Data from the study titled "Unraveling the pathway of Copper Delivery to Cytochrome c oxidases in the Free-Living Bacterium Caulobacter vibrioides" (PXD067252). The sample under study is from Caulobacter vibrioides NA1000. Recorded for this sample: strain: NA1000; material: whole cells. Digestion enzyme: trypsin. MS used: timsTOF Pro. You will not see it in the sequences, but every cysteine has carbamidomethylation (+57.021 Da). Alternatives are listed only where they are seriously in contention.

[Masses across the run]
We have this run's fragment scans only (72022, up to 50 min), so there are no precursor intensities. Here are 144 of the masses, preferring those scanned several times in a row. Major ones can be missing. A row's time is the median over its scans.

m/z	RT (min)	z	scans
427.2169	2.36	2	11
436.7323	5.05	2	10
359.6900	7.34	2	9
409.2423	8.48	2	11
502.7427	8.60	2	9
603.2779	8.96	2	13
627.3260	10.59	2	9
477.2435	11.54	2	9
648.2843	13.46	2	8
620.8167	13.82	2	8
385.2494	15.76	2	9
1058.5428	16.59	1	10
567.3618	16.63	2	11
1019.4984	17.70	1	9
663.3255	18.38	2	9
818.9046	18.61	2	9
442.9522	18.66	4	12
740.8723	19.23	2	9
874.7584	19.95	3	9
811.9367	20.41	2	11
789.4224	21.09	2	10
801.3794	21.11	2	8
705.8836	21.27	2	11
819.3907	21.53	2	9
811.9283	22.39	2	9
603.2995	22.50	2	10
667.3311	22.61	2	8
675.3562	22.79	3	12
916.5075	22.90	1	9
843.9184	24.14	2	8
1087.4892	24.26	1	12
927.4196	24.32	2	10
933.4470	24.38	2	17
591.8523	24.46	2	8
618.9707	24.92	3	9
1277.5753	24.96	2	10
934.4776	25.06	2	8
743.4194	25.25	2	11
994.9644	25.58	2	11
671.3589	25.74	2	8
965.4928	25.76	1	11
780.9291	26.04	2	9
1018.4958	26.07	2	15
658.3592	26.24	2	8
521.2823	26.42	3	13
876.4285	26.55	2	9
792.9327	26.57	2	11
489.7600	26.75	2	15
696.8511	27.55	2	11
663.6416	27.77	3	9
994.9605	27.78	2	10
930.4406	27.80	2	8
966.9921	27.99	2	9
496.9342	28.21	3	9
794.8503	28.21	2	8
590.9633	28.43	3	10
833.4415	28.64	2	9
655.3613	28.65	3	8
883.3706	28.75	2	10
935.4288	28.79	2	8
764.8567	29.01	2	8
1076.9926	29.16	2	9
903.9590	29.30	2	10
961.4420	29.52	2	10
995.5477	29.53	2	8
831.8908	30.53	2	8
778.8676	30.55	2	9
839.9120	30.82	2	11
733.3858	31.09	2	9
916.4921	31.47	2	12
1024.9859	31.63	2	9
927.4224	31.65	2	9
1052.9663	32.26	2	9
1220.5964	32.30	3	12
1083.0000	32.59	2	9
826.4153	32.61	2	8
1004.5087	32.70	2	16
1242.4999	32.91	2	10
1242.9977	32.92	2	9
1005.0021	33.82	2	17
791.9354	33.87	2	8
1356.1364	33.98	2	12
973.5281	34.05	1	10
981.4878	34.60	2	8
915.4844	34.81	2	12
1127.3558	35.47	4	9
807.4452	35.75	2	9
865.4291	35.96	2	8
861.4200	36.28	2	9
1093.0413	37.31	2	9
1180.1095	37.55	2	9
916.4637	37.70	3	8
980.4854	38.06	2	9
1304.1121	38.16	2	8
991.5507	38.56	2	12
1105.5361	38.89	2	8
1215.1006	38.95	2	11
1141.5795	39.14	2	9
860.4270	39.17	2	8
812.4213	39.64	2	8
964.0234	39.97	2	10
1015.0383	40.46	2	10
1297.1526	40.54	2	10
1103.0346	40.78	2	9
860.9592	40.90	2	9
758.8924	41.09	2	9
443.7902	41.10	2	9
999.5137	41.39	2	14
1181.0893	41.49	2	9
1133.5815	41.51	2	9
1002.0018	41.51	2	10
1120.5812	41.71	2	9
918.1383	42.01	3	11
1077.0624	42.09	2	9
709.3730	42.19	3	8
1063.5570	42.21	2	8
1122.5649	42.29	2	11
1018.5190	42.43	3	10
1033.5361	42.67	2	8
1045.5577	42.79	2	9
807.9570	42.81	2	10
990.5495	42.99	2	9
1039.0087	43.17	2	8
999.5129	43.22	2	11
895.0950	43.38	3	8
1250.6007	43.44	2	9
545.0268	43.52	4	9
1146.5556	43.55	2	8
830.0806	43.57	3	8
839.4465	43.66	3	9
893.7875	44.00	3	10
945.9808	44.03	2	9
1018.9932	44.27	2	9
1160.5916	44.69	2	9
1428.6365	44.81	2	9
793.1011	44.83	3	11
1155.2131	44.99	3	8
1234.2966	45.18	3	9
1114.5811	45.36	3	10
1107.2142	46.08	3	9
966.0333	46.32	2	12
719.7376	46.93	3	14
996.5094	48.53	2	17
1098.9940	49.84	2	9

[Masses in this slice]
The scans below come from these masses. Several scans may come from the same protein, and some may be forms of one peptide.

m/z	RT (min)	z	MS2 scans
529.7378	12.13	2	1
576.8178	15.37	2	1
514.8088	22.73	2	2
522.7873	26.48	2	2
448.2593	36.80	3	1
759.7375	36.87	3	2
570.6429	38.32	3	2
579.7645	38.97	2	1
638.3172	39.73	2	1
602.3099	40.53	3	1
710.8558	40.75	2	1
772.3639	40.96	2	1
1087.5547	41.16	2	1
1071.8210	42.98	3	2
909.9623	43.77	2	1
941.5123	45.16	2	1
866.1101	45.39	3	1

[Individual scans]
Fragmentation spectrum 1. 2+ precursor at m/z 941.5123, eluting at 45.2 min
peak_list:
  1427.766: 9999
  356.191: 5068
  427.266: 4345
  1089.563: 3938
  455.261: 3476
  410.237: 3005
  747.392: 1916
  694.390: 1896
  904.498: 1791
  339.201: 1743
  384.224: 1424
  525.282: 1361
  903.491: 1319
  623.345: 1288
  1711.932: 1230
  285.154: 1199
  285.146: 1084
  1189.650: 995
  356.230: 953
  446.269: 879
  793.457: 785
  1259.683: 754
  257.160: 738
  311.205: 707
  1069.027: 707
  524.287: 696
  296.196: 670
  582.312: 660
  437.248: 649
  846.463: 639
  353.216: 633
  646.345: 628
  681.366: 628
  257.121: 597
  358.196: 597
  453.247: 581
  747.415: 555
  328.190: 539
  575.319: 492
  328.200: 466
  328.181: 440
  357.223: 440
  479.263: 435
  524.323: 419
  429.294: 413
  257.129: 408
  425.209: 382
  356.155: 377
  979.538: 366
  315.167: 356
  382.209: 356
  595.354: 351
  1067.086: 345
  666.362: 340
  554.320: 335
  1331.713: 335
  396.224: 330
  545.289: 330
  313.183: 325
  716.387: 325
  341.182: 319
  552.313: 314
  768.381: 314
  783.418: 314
Proposed sequence: AVAGGVPAAVWGVTAELSAR
Assignment confidence: almost certain
Ions assigned:
1427.77 → y_14
356.19 → b_5
427.27 → a_6
1089.56 → y_10
455.26 → b_6
747.39 → y_7
694.39 → b_9
339.20 → internal VPAA
525.28 → internal PAAVW
903.49 → y_9
623.35 → b_8
1711.93 → y_18
285.15 → internal VAGG
446.27 → y_4
793.46 → b_10
1259.68 → y_12
437.25 → b_6-H2O
846.46 → y_8
646.35 → y_6
575.32 → y_5
328.20 → a_5
524.32 → a_7
979.54 → b_11
595.35 → a_8
545.29 → y_10²⁺
552.31 → b_7
783.42 → y_16-H2O²⁺

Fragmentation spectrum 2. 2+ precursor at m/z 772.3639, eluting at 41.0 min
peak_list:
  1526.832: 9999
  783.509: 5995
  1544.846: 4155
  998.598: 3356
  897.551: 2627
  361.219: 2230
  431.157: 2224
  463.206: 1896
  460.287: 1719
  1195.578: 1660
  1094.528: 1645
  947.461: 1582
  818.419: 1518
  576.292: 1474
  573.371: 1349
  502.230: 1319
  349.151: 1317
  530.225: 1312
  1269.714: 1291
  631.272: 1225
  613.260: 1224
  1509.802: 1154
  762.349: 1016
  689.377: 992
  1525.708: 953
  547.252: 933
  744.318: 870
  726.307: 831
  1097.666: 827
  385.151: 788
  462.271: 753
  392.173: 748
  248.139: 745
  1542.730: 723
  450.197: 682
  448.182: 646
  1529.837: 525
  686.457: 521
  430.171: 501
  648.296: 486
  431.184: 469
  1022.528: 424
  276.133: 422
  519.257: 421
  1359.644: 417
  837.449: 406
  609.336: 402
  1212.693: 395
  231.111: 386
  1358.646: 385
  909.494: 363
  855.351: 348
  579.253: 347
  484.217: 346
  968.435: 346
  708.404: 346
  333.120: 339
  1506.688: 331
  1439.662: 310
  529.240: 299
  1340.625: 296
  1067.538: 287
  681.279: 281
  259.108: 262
Proposed sequence: NAYTFEELLACGR
Assignment confidence: almost certain
Ions assigned:
463.21 → y_4
1195.58 → y_10
1094.53 → y_9
947.46 → y_8
818.42 → y_7
576.29 → y_5
349.15 → b_3
689.38 → y_6
726.31 → b_6
392.17 → y_3
450.20 → b_4
1359.64 → y_11 isotope
1358.65 → y_11
855.35 → b_7
579.25 → b_5-H2O
968.44 → b_8
1340.63 → y_11-H2O

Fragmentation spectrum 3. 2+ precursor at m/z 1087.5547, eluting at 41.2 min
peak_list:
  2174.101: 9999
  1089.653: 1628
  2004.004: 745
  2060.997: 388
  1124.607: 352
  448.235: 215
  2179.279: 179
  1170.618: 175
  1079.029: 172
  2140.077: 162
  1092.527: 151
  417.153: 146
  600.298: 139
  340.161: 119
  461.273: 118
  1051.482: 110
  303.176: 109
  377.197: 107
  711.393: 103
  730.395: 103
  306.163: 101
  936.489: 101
Proposed sequence: IGPGQSGIGTTLSGNALAMAAMR
Assignment confidence: highly likely
Ions assigned:
2174.10 → parent
2004.00 → y_21
2061.00 → y_22
448.24 → y_4
1079.03 → parent-NH3²⁺
1092.53 → y_11
377.20 → y_3
306.16 → y_2

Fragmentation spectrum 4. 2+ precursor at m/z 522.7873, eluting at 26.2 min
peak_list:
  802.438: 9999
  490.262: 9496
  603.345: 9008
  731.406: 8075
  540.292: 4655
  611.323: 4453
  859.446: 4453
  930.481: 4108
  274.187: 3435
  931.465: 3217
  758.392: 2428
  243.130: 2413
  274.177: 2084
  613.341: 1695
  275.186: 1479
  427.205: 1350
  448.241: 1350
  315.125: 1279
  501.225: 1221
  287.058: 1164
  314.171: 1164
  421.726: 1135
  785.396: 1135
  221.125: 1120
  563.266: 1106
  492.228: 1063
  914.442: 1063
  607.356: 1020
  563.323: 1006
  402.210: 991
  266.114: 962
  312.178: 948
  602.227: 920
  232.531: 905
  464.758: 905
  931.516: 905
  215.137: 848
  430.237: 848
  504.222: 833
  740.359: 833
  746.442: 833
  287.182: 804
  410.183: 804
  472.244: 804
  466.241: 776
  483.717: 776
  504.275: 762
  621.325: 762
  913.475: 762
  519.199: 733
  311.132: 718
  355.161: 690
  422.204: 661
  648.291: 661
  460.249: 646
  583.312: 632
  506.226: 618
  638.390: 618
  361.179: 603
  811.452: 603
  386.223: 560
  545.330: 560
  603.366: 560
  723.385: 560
Proposed sequence: unknown

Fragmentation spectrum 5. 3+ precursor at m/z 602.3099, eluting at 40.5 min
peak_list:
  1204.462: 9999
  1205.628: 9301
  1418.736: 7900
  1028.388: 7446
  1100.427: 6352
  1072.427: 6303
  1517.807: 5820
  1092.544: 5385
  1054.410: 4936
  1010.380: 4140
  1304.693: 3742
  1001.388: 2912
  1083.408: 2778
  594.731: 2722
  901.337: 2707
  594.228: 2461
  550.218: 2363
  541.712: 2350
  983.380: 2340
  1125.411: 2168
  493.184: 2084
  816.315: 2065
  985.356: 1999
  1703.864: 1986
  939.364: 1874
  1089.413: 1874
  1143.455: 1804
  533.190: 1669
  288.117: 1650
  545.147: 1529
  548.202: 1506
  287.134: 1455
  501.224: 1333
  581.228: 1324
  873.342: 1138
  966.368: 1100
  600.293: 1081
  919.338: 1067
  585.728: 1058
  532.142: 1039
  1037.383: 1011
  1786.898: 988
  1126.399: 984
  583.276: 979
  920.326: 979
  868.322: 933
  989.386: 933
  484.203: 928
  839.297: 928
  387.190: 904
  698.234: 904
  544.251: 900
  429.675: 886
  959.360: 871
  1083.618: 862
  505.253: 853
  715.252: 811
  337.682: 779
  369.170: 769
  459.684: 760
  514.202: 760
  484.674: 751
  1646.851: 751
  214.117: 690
Proposed sequence: TGEVNVLGVFDDRLDR
Assignment confidence: almost certain
Ions assigned:
1205.63 → y_10
1418.74 → y_12
1517.81 → y_13
1092.54 → y_9
1304.69 → y_11
1703.86 → y_15
288.12 → b_3
501.22 → b_5
600.29 → b_6
583.28 → b_6-NH3
484.20 → b_5-NH3
387.19 → b_4
337.68 → y_5²⁺
369.17 → b_4-H2O
1646.85 → y_14

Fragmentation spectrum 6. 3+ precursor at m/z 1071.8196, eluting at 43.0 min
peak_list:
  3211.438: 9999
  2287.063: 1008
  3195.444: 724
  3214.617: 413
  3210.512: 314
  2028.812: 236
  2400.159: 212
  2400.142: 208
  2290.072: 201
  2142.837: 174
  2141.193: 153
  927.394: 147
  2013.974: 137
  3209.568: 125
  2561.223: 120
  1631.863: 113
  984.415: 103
Proposed sequence: LYDDFCLGDTPSMFGHGDPSVAAAVSDQIK
Assignment confidence: about even
Ions assigned:
2287.06 → y_23
2028.81 → b_18
2400.14 → y_24
927.39 → b_7
2013.97 → y_20
984.42 → b_8

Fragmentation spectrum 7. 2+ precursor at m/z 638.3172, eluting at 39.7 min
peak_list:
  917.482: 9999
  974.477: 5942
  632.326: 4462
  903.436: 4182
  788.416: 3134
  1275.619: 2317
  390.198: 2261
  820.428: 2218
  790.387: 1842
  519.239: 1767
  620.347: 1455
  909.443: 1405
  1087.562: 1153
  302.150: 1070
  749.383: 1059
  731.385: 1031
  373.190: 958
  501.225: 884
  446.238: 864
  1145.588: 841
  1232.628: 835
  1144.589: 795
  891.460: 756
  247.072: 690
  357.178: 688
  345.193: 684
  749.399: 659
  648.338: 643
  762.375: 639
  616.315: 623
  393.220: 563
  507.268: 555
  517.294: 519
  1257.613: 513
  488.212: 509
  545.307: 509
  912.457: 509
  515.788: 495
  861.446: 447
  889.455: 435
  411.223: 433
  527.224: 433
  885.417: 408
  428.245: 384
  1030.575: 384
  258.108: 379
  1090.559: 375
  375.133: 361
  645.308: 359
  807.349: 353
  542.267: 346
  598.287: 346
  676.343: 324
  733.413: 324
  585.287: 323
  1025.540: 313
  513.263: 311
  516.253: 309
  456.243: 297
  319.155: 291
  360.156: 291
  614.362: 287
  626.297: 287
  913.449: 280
Proposed sequence: MGIADGVLEADGK
Assignment confidence: almost certain
Ions assigned:
974.48 → y_10
632.33 → y_6
903.44 → y_9
788.42 → y_8
1275.62 → parent
390.20 → y_4
519.24 → y_5
1087.56 → y_11
302.15 → b_3
731.39 → y_7
373.19 → b_4
501.23 → y_5-H2O
1145.59 → y_12 isotope
1144.59 → y_12
357.18 → internal GIAD
345.19 → a_4
488.21 → b_5
527.22 → b_6-H2O
885.42 → y_9-H2O
319.16 → y_3
626.30 → b_7-H2O

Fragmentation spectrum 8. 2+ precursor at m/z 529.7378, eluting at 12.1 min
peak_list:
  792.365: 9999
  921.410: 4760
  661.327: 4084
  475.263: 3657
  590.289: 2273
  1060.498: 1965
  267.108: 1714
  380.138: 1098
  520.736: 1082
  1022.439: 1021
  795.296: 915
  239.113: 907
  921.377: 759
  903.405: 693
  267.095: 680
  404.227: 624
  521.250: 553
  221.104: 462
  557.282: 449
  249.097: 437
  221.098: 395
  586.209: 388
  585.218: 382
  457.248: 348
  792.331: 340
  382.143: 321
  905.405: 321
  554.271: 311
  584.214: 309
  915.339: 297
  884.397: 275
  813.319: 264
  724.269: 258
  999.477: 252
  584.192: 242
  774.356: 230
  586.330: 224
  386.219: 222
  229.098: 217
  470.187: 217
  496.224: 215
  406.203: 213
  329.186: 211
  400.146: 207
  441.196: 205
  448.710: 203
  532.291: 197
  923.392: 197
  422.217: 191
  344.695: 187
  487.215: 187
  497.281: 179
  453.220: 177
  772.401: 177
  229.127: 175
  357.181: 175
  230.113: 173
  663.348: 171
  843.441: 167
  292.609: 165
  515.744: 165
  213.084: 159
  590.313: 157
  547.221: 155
Proposed sequence: HEMADASAAR
Assignment confidence: almost certain
Ions assigned:
792.37 → y_8
921.41 → y_9
661.33 → y_7
475.26 → y_5
590.29 → y_6
267.11 → b_2
380.14 → b_3-H2O
520.74 → parent-H2O²⁺
239.11 → a_2
903.41 → y_9-H2O
404.23 → y_4
249.10 → b_2-H2O
457.25 → y_5-H2O
584.21 → b_5
813.32 → b_8
724.27 → b_7-H2O
774.36 → y_8-H2O
386.22 → y_4-H2O
229.13 → y_2-NH3
230.11 → internal ASA
292.61 → b_5²⁺

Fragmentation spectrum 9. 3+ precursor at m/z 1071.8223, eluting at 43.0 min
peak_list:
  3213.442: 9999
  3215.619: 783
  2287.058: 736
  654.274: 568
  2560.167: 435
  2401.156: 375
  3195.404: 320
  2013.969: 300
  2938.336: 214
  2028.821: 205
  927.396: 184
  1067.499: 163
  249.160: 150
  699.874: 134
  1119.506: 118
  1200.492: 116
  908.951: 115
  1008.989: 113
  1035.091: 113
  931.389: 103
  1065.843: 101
Proposed sequence: LYDDFCLGDTPSMFGHGDPSVAAAVSDQIK
Assignment confidence: about even
Ions assigned:
3213.44 → parent
2287.06 → y_23
654.27 → b_5
2560.17 → y_25
2013.97 → y_20
2028.82 → b_18
927.40 → b_7
249.16 → a_2
1200.49 → b_10

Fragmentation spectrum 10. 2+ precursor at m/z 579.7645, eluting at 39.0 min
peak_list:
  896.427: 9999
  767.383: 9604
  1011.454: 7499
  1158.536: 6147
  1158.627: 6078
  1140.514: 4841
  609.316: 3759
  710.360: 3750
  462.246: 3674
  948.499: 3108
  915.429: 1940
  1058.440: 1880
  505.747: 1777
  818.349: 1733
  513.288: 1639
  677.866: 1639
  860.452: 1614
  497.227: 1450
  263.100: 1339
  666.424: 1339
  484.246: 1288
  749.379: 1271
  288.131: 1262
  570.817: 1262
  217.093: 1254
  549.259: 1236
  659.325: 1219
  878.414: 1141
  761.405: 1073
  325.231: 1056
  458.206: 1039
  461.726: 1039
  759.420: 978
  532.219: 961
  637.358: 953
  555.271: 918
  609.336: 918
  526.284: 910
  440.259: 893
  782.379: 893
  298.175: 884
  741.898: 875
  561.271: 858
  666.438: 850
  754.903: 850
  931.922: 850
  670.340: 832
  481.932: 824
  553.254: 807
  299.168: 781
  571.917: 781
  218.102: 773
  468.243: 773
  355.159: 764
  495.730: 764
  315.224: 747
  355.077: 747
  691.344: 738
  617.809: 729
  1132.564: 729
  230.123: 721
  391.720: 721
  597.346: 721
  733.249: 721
Proposed sequence: FDEGTFWTR
Assignment confidence: almost certain
Ions assigned:
896.43 → y_7
767.38 → y_6
1011.45 → y_8
609.32 → y_4
710.36 → y_5
462.25 → y_3
497.23 → y_8-H2O²⁺
263.10 → b_2
749.38 → y_6-H2O
878.41 → y_7-H2O

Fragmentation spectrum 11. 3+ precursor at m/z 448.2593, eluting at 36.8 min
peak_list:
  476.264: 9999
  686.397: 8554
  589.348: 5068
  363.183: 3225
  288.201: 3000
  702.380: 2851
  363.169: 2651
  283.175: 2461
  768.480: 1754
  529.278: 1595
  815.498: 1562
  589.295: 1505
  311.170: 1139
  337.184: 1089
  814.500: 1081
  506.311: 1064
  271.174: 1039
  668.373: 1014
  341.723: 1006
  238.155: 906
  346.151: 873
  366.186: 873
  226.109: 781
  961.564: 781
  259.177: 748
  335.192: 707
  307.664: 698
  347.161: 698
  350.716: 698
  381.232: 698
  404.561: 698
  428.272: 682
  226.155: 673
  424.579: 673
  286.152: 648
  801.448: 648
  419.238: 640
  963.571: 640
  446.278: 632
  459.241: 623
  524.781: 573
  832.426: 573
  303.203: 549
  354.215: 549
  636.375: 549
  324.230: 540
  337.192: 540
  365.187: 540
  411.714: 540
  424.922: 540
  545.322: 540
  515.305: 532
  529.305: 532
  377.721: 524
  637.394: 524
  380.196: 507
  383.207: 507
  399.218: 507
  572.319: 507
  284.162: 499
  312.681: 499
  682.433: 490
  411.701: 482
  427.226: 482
Proposed sequence: ANT(-h2o)LFKPIIMGR
Assignment confidence: highly likely
Ions assigned:
476.26 → y_4
686.40 → y_6
589.35 → y_5
363.18 → y_3
529.28 → b_5
311.17 → internal NT(-h2o)L
814.50 → y_7
346.15 → y_3-NH3
961.56 → y_8
335.19 → y_6-NH3²⁺
226.16 → internal KP
424.58 → y_11³⁺
963.57 → b_9-NH3
459.24 → y_4-NH3
636.38 → y_11²⁺
324.23 → internal PII
365.19 → b_4-NH3
529.31 → y_9-NH3²⁺
377.72 → b_7²⁺
572.32 → y_5-NH3

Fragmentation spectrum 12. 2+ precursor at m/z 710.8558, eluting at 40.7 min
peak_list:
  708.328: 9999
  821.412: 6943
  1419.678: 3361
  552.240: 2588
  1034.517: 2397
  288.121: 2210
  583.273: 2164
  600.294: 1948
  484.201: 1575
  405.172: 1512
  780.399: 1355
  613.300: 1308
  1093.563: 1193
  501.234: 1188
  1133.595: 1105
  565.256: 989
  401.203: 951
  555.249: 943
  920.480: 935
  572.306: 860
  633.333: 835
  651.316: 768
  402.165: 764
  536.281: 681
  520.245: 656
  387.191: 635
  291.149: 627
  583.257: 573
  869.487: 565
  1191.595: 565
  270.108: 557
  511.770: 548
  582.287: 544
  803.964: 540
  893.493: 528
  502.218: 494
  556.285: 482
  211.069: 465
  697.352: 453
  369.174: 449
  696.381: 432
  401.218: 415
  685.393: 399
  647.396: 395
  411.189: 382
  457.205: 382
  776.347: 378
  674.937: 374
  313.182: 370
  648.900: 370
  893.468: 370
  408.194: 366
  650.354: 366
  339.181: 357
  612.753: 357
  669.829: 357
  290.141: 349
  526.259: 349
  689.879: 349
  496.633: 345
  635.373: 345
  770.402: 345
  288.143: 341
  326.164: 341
Against scan 5, this peptide measures about 384.21 Da lighter. Recurring here: that scan's b_3, b_4, b_5 and b_6. Shifted by that mass: scan 5's y_9 to 708.33 (y_6 here), y_10 to 821.41 (y_7 here), y_11 to 920.48 (y_8 here), y_12 to 1034.52 (y_9 here), y_13 to 1133.60 (y_10 here).
Proposed sequence: TGEVNVLGVFDDR
Assignment confidence: almost certain
Ions assigned:
708.33 → y_6
821.41 → y_7
552.24 → y_4
1034.52 → y_9
288.12 → b_3
583.27 → b_6-NH3
600.29 → b_6
484.20 → b_5-NH3
405.17 → y_3
501.23 → b_5
1133.60 → y_10
920.48 → y_8
572.31 → a_6
651.32 → y_5
387.19 → b_4
869.49 → b_9
270.11 → b_3-H2O
582.29 → b_6-H2O
369.17 → b_4-H2O
290.14 → y_2
770.40 → b_8

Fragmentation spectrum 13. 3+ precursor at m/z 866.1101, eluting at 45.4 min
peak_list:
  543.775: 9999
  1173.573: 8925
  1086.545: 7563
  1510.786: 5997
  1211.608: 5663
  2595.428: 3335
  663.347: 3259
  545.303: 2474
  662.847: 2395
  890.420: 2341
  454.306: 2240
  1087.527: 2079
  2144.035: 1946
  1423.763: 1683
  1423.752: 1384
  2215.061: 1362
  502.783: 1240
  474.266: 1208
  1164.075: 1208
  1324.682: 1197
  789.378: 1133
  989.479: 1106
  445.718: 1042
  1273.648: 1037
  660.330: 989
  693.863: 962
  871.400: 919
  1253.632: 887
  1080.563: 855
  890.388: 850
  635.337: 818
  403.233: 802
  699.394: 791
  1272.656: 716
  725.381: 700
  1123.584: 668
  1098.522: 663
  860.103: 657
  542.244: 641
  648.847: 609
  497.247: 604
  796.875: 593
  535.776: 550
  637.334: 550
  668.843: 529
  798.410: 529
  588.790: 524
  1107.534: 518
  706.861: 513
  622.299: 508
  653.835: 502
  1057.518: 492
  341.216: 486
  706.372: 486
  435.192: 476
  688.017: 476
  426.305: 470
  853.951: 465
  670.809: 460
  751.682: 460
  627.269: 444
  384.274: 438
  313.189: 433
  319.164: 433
Proposed sequence: GVLIAPFHNMMLVSPVTEDAAIDR
Assignment confidence: almost certain
Ions assigned:
543.78 → y_10²⁺
1173.57 → y_11
1086.55 → y_10
1510.79 → b_14
1211.61 → b_11
663.35 → b_12²⁺ isotope
545.30 → y_5
662.85 → b_12²⁺
890.42 → y_8
454.31 → b_5
1423.76 → b_13
474.27 → y_4
1164.08 → y_21²⁺
1324.68 → b_12
789.38 → y_7
989.48 → y_9
445.72 → y_8²⁺
1273.65 → y_12 isotope
660.33 → y_6
1080.56 → b_10
403.23 → y_3
1272.66 → y_12
1098.52 → y_20-H2O²⁺
860.10 → parent-H2O³⁺
542.24 → internal PVTED
1107.53 → y_20²⁺
653.84 → b_12-H2O²⁺
426.31 → a_5
853.95 → b_16²⁺
627.27 → internal PFHNM

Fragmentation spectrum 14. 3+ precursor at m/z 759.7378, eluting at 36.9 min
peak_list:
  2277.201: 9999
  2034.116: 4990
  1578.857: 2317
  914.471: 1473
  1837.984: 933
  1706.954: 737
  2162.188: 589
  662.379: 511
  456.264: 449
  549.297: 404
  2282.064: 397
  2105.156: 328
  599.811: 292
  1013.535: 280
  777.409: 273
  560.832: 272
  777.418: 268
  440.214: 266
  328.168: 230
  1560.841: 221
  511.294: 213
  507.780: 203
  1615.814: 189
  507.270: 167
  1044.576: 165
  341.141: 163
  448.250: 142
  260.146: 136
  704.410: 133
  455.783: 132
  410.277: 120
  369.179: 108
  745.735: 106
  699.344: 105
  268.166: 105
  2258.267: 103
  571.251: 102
Proposed sequence: DGAPVMKPGLLGQVHDLTATTR
Assignment confidence: almost certain
Ions assigned:
2277.20 → parent
2034.12 → y_19
1578.86 → y_15
914.47 → y_8
1837.98 → y_17
1706.95 → y_16
2162.19 → y_21
662.38 → y_6
456.26 → internal PVMK
549.30 → y_5
2105.16 → y_20
599.81 → y_11²⁺
1013.54 → y_9
777.41 → y_7
440.21 → b_5
328.17 → internal PVM
1560.84 → y_15-H2O
1615.81 → b_16
507.27 → y_9²⁺
1044.58 → y_20-NH3²⁺
341.14 → b_4
448.25 → y_4
699.34 → b_7
268.17 → internal APV
571.25 → b_6

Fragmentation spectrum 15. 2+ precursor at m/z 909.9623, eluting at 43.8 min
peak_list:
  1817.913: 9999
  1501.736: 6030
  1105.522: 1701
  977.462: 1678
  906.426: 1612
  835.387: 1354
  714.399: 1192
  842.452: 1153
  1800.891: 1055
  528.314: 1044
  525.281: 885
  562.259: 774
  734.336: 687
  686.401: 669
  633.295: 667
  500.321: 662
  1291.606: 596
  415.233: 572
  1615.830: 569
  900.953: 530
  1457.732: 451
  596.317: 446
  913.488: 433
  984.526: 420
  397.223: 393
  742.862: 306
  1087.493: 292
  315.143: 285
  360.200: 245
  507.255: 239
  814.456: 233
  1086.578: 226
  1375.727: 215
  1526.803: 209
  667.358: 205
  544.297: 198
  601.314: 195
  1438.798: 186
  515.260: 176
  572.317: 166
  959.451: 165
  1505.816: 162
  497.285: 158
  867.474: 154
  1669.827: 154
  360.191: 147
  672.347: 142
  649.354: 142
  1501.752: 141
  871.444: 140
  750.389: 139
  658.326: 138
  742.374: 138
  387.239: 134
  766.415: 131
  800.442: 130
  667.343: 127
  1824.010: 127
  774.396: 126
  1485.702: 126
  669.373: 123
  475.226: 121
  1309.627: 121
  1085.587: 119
Proposed sequence: FGLPLWQAATTASDANR
Assignment confidence: almost certain
Ions assigned:
1501.74 → y_14
1105.52 → y_11
977.46 → y_10
906.43 → y_9
835.39 → y_8
714.40 → b_6
842.45 → b_7
528.31 → b_5
525.28 → internal PLWQ
562.26 → y_5
734.34 → y_7
686.40 → a_6
633.30 → y_6
500.32 → a_5
1291.61 → y_12
415.23 → b_4
900.95 → parent-H2O²⁺
596.32 → internal PLWQA
913.49 → b_8
984.53 → b_9
397.22 → b_4-H2O
742.86 → y_14-NH3²⁺
1087.49 → y_11-H2O
315.14 → internal WQ
360.20 → y_3
814.46 → a_7
667.36 → internal PLWQAA
959.45 → y_10-H2O
742.37 → y_14-H2O²⁺
387.24 → a_4
475.23 → y_4
1085.59 → b_10

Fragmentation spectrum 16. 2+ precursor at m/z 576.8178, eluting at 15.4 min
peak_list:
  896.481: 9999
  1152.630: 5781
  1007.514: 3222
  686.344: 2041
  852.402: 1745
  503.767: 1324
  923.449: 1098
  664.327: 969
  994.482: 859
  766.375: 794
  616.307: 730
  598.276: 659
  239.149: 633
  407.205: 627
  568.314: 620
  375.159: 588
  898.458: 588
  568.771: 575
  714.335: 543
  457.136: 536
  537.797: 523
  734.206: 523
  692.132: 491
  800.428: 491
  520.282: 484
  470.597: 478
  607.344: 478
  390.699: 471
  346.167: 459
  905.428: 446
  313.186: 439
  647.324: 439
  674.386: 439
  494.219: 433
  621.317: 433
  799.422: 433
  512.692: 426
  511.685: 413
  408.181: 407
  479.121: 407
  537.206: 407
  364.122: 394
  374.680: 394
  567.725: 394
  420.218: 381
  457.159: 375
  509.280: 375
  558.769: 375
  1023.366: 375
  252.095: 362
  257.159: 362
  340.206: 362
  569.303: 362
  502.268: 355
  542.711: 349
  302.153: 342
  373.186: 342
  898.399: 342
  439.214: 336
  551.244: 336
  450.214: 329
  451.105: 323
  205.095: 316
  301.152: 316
Proposed sequence: KQPLAAHMTR
Assignment confidence: highly likely
Ions assigned:
896.48 → y_8
1152.63 → parent
1007.51 → y_9-NH3
686.34 → y_6
503.77 → y_9-H2O²⁺
598.28 → y_5-NH3
239.15 → b_2-H2O
407.21 → y_3
568.31 → parent-NH3²⁺
621.32 → internal PLAAHM
799.42 → y_7
257.16 → b_2
Apparently also in the isolation window: SAAASTPQEYK, charge 2, m/z 576.78; its peaks: b_4 301.15, y_3 439.21, y_5 664.33, b_8 714.34, y_7 852.40, y_8 923.45, y_9 994.48

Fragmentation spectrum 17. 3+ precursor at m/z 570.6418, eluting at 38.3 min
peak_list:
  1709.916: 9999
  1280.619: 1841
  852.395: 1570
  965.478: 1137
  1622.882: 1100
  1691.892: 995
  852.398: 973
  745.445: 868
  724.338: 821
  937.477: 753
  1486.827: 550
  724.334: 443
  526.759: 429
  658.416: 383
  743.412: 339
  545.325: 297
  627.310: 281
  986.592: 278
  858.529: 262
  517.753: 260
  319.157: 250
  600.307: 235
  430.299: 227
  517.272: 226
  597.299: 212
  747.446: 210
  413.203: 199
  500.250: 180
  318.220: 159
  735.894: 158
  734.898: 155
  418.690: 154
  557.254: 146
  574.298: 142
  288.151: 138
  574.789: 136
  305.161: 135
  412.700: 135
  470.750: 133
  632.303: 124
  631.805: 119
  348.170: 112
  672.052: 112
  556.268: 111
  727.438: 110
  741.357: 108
Proposed sequence: SHDRLDQLSIDLLGK
Assignment confidence: almost certain
Ions assigned:
1709.92 → parent
1280.62 → b_11
852.40 → b_7
965.48 → b_8
1622.88 → y_14
745.45 → y_7
724.34 → b_6
937.48 → a_8
526.76 → b_9²⁺
658.42 → y_6
743.41 → y_13²⁺
545.33 → y_5
986.59 → y_9
858.53 → y_8
517.75 → b_9-H2O²⁺
430.30 → y_4
500.25 → internal DRLD
734.90 → y_13-NH3²⁺
574.30 → b_10-H2O²⁺
574.79 → b_10-NH3²⁺
305.16 → b_5²⁺
632.30 → b_11-NH3²⁺
631.81 → b_11-H2O²⁺
727.44 → y_7-H2O

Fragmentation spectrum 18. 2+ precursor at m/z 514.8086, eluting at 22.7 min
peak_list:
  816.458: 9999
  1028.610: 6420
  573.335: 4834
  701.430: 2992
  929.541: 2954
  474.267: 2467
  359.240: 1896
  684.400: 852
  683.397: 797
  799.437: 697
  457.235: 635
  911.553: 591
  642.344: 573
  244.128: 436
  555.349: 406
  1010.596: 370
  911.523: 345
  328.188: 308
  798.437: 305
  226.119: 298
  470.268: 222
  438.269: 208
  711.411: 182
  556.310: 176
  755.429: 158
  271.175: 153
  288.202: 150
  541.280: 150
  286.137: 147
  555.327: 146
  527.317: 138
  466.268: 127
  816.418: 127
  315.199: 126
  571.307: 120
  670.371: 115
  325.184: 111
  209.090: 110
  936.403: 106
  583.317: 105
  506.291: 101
Proposed sequence: VIDKVDALR
Assignment confidence: almost certain
Ions assigned:
816.46 → y_7
1028.61 → parent
573.34 → y_5
701.43 → y_6
929.54 → y_8
474.27 → y_4
359.24 → y_3
684.40 → y_6-NH3
799.44 → y_7-NH3
244.13 → internal DK
555.35 → b_5
911.52 → y_8-H2O
328.19 → b_3
438.27 → b_4-H2O
556.31 → y_5-NH3
271.18 → y_2-NH3
288.20 → y_2
555.33 → y_5-H2O
670.37 → b_6
506.29 → parent-NH3²⁺

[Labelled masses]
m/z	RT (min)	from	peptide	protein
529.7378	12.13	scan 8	HEMADASAAR	hfsE
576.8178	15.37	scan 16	KQPLAAHMTR	hfsE
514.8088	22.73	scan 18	VIDKVDALR	Conserved hypothetical membrane protein (A0A0H3CBA6)
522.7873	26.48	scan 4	unassigned	-
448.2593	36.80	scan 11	ANT(-h2o)LFKPIIMGR	Dihydrofolate reductase (A0A0H3C9U0)
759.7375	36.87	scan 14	DGAPVMKPGLLGQVHDLTATTR	Glutamate-1-semialdehyde 2,1-aminomutase (A0A0H3CCT4)
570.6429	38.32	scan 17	SHDRLDQLSIDLLGK	Conserved hypothetical membrane protein (A0A0H3CBA6)
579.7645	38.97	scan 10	FDEGTFWTR	Conserved hypothetical membrane protein (A0A0H3CBA6)
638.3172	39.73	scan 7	MGIADGVLEADGK	fabA
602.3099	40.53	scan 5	TGEVNVLGVFDDRLDR	hfsE
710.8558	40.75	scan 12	TGEVNVLGVFDDR	hfsE
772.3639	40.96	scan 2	NAYTFEELLACGR	fabA
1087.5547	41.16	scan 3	IGPGQSGIGTTLSGNALAMAAMR	Glutamate-1-semialdehyde 2,1-aminomutase (A0A0H3CCT4)
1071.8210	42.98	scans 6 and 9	LYDDFCLGDTPSMFGHGDPSVAAAVSDQIK (uncertain)	Glutamate-1-semialdehyde 2,1-aminomutase (A0A0H3CCT4), if the peptide is right
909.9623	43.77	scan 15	FGLPLWQAATTASDANR	Glutamate-1-semialdehyde 2,1-aminomutase (A0A0H3CCT4)
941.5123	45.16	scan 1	AVAGGVPAAVWGVTAELSAR	Glutamate-1-semialdehyde 2,1-aminomutase (A0A0H3CCT4)
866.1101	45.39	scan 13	GVLIAPFHNMMLVSPVTEDAAIDR	Glutamate-1-semialdehyde 2,1-aminomutase (A0A0H3CCT4)

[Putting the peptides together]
- Scans 1, 3, 13, 14 and 15: 5 peptides of Glutamate-1-semialdehyde 2,1-aminomutase (CCNA_03241, A0A0H3CCT4). These scans cover residues 141-157, 192-213, 299-318, 326-348 and 429-452 of its 466 residues. Scans 6 and 9 may belong here too.
- Scans 2 and 7: 2 peptides of 3-hydroxydecanoyl-[acyl-carrier-protein] dehydratase (fabA, B8GVZ8). These scans cover residues 4-16 and 139-151 of its 170 residues.
- Scans 5, 8, 12 and 16: 4 peptides of Polyisoprenylphosphate hexose-1-phosphotransferase hfsE (hfsE, A0A0H3CAU6). These scans cover residues 107-116, 196-211 and 364-373 of its 501 residues.
- Scans 10, 17 and 18: 3 peptides of Conserved hypothetical membrane protein (CCNA_03059, A0A0H3CBA6). These scans cover residues 2-16, 44-52 and 146-154 of its 185 residues.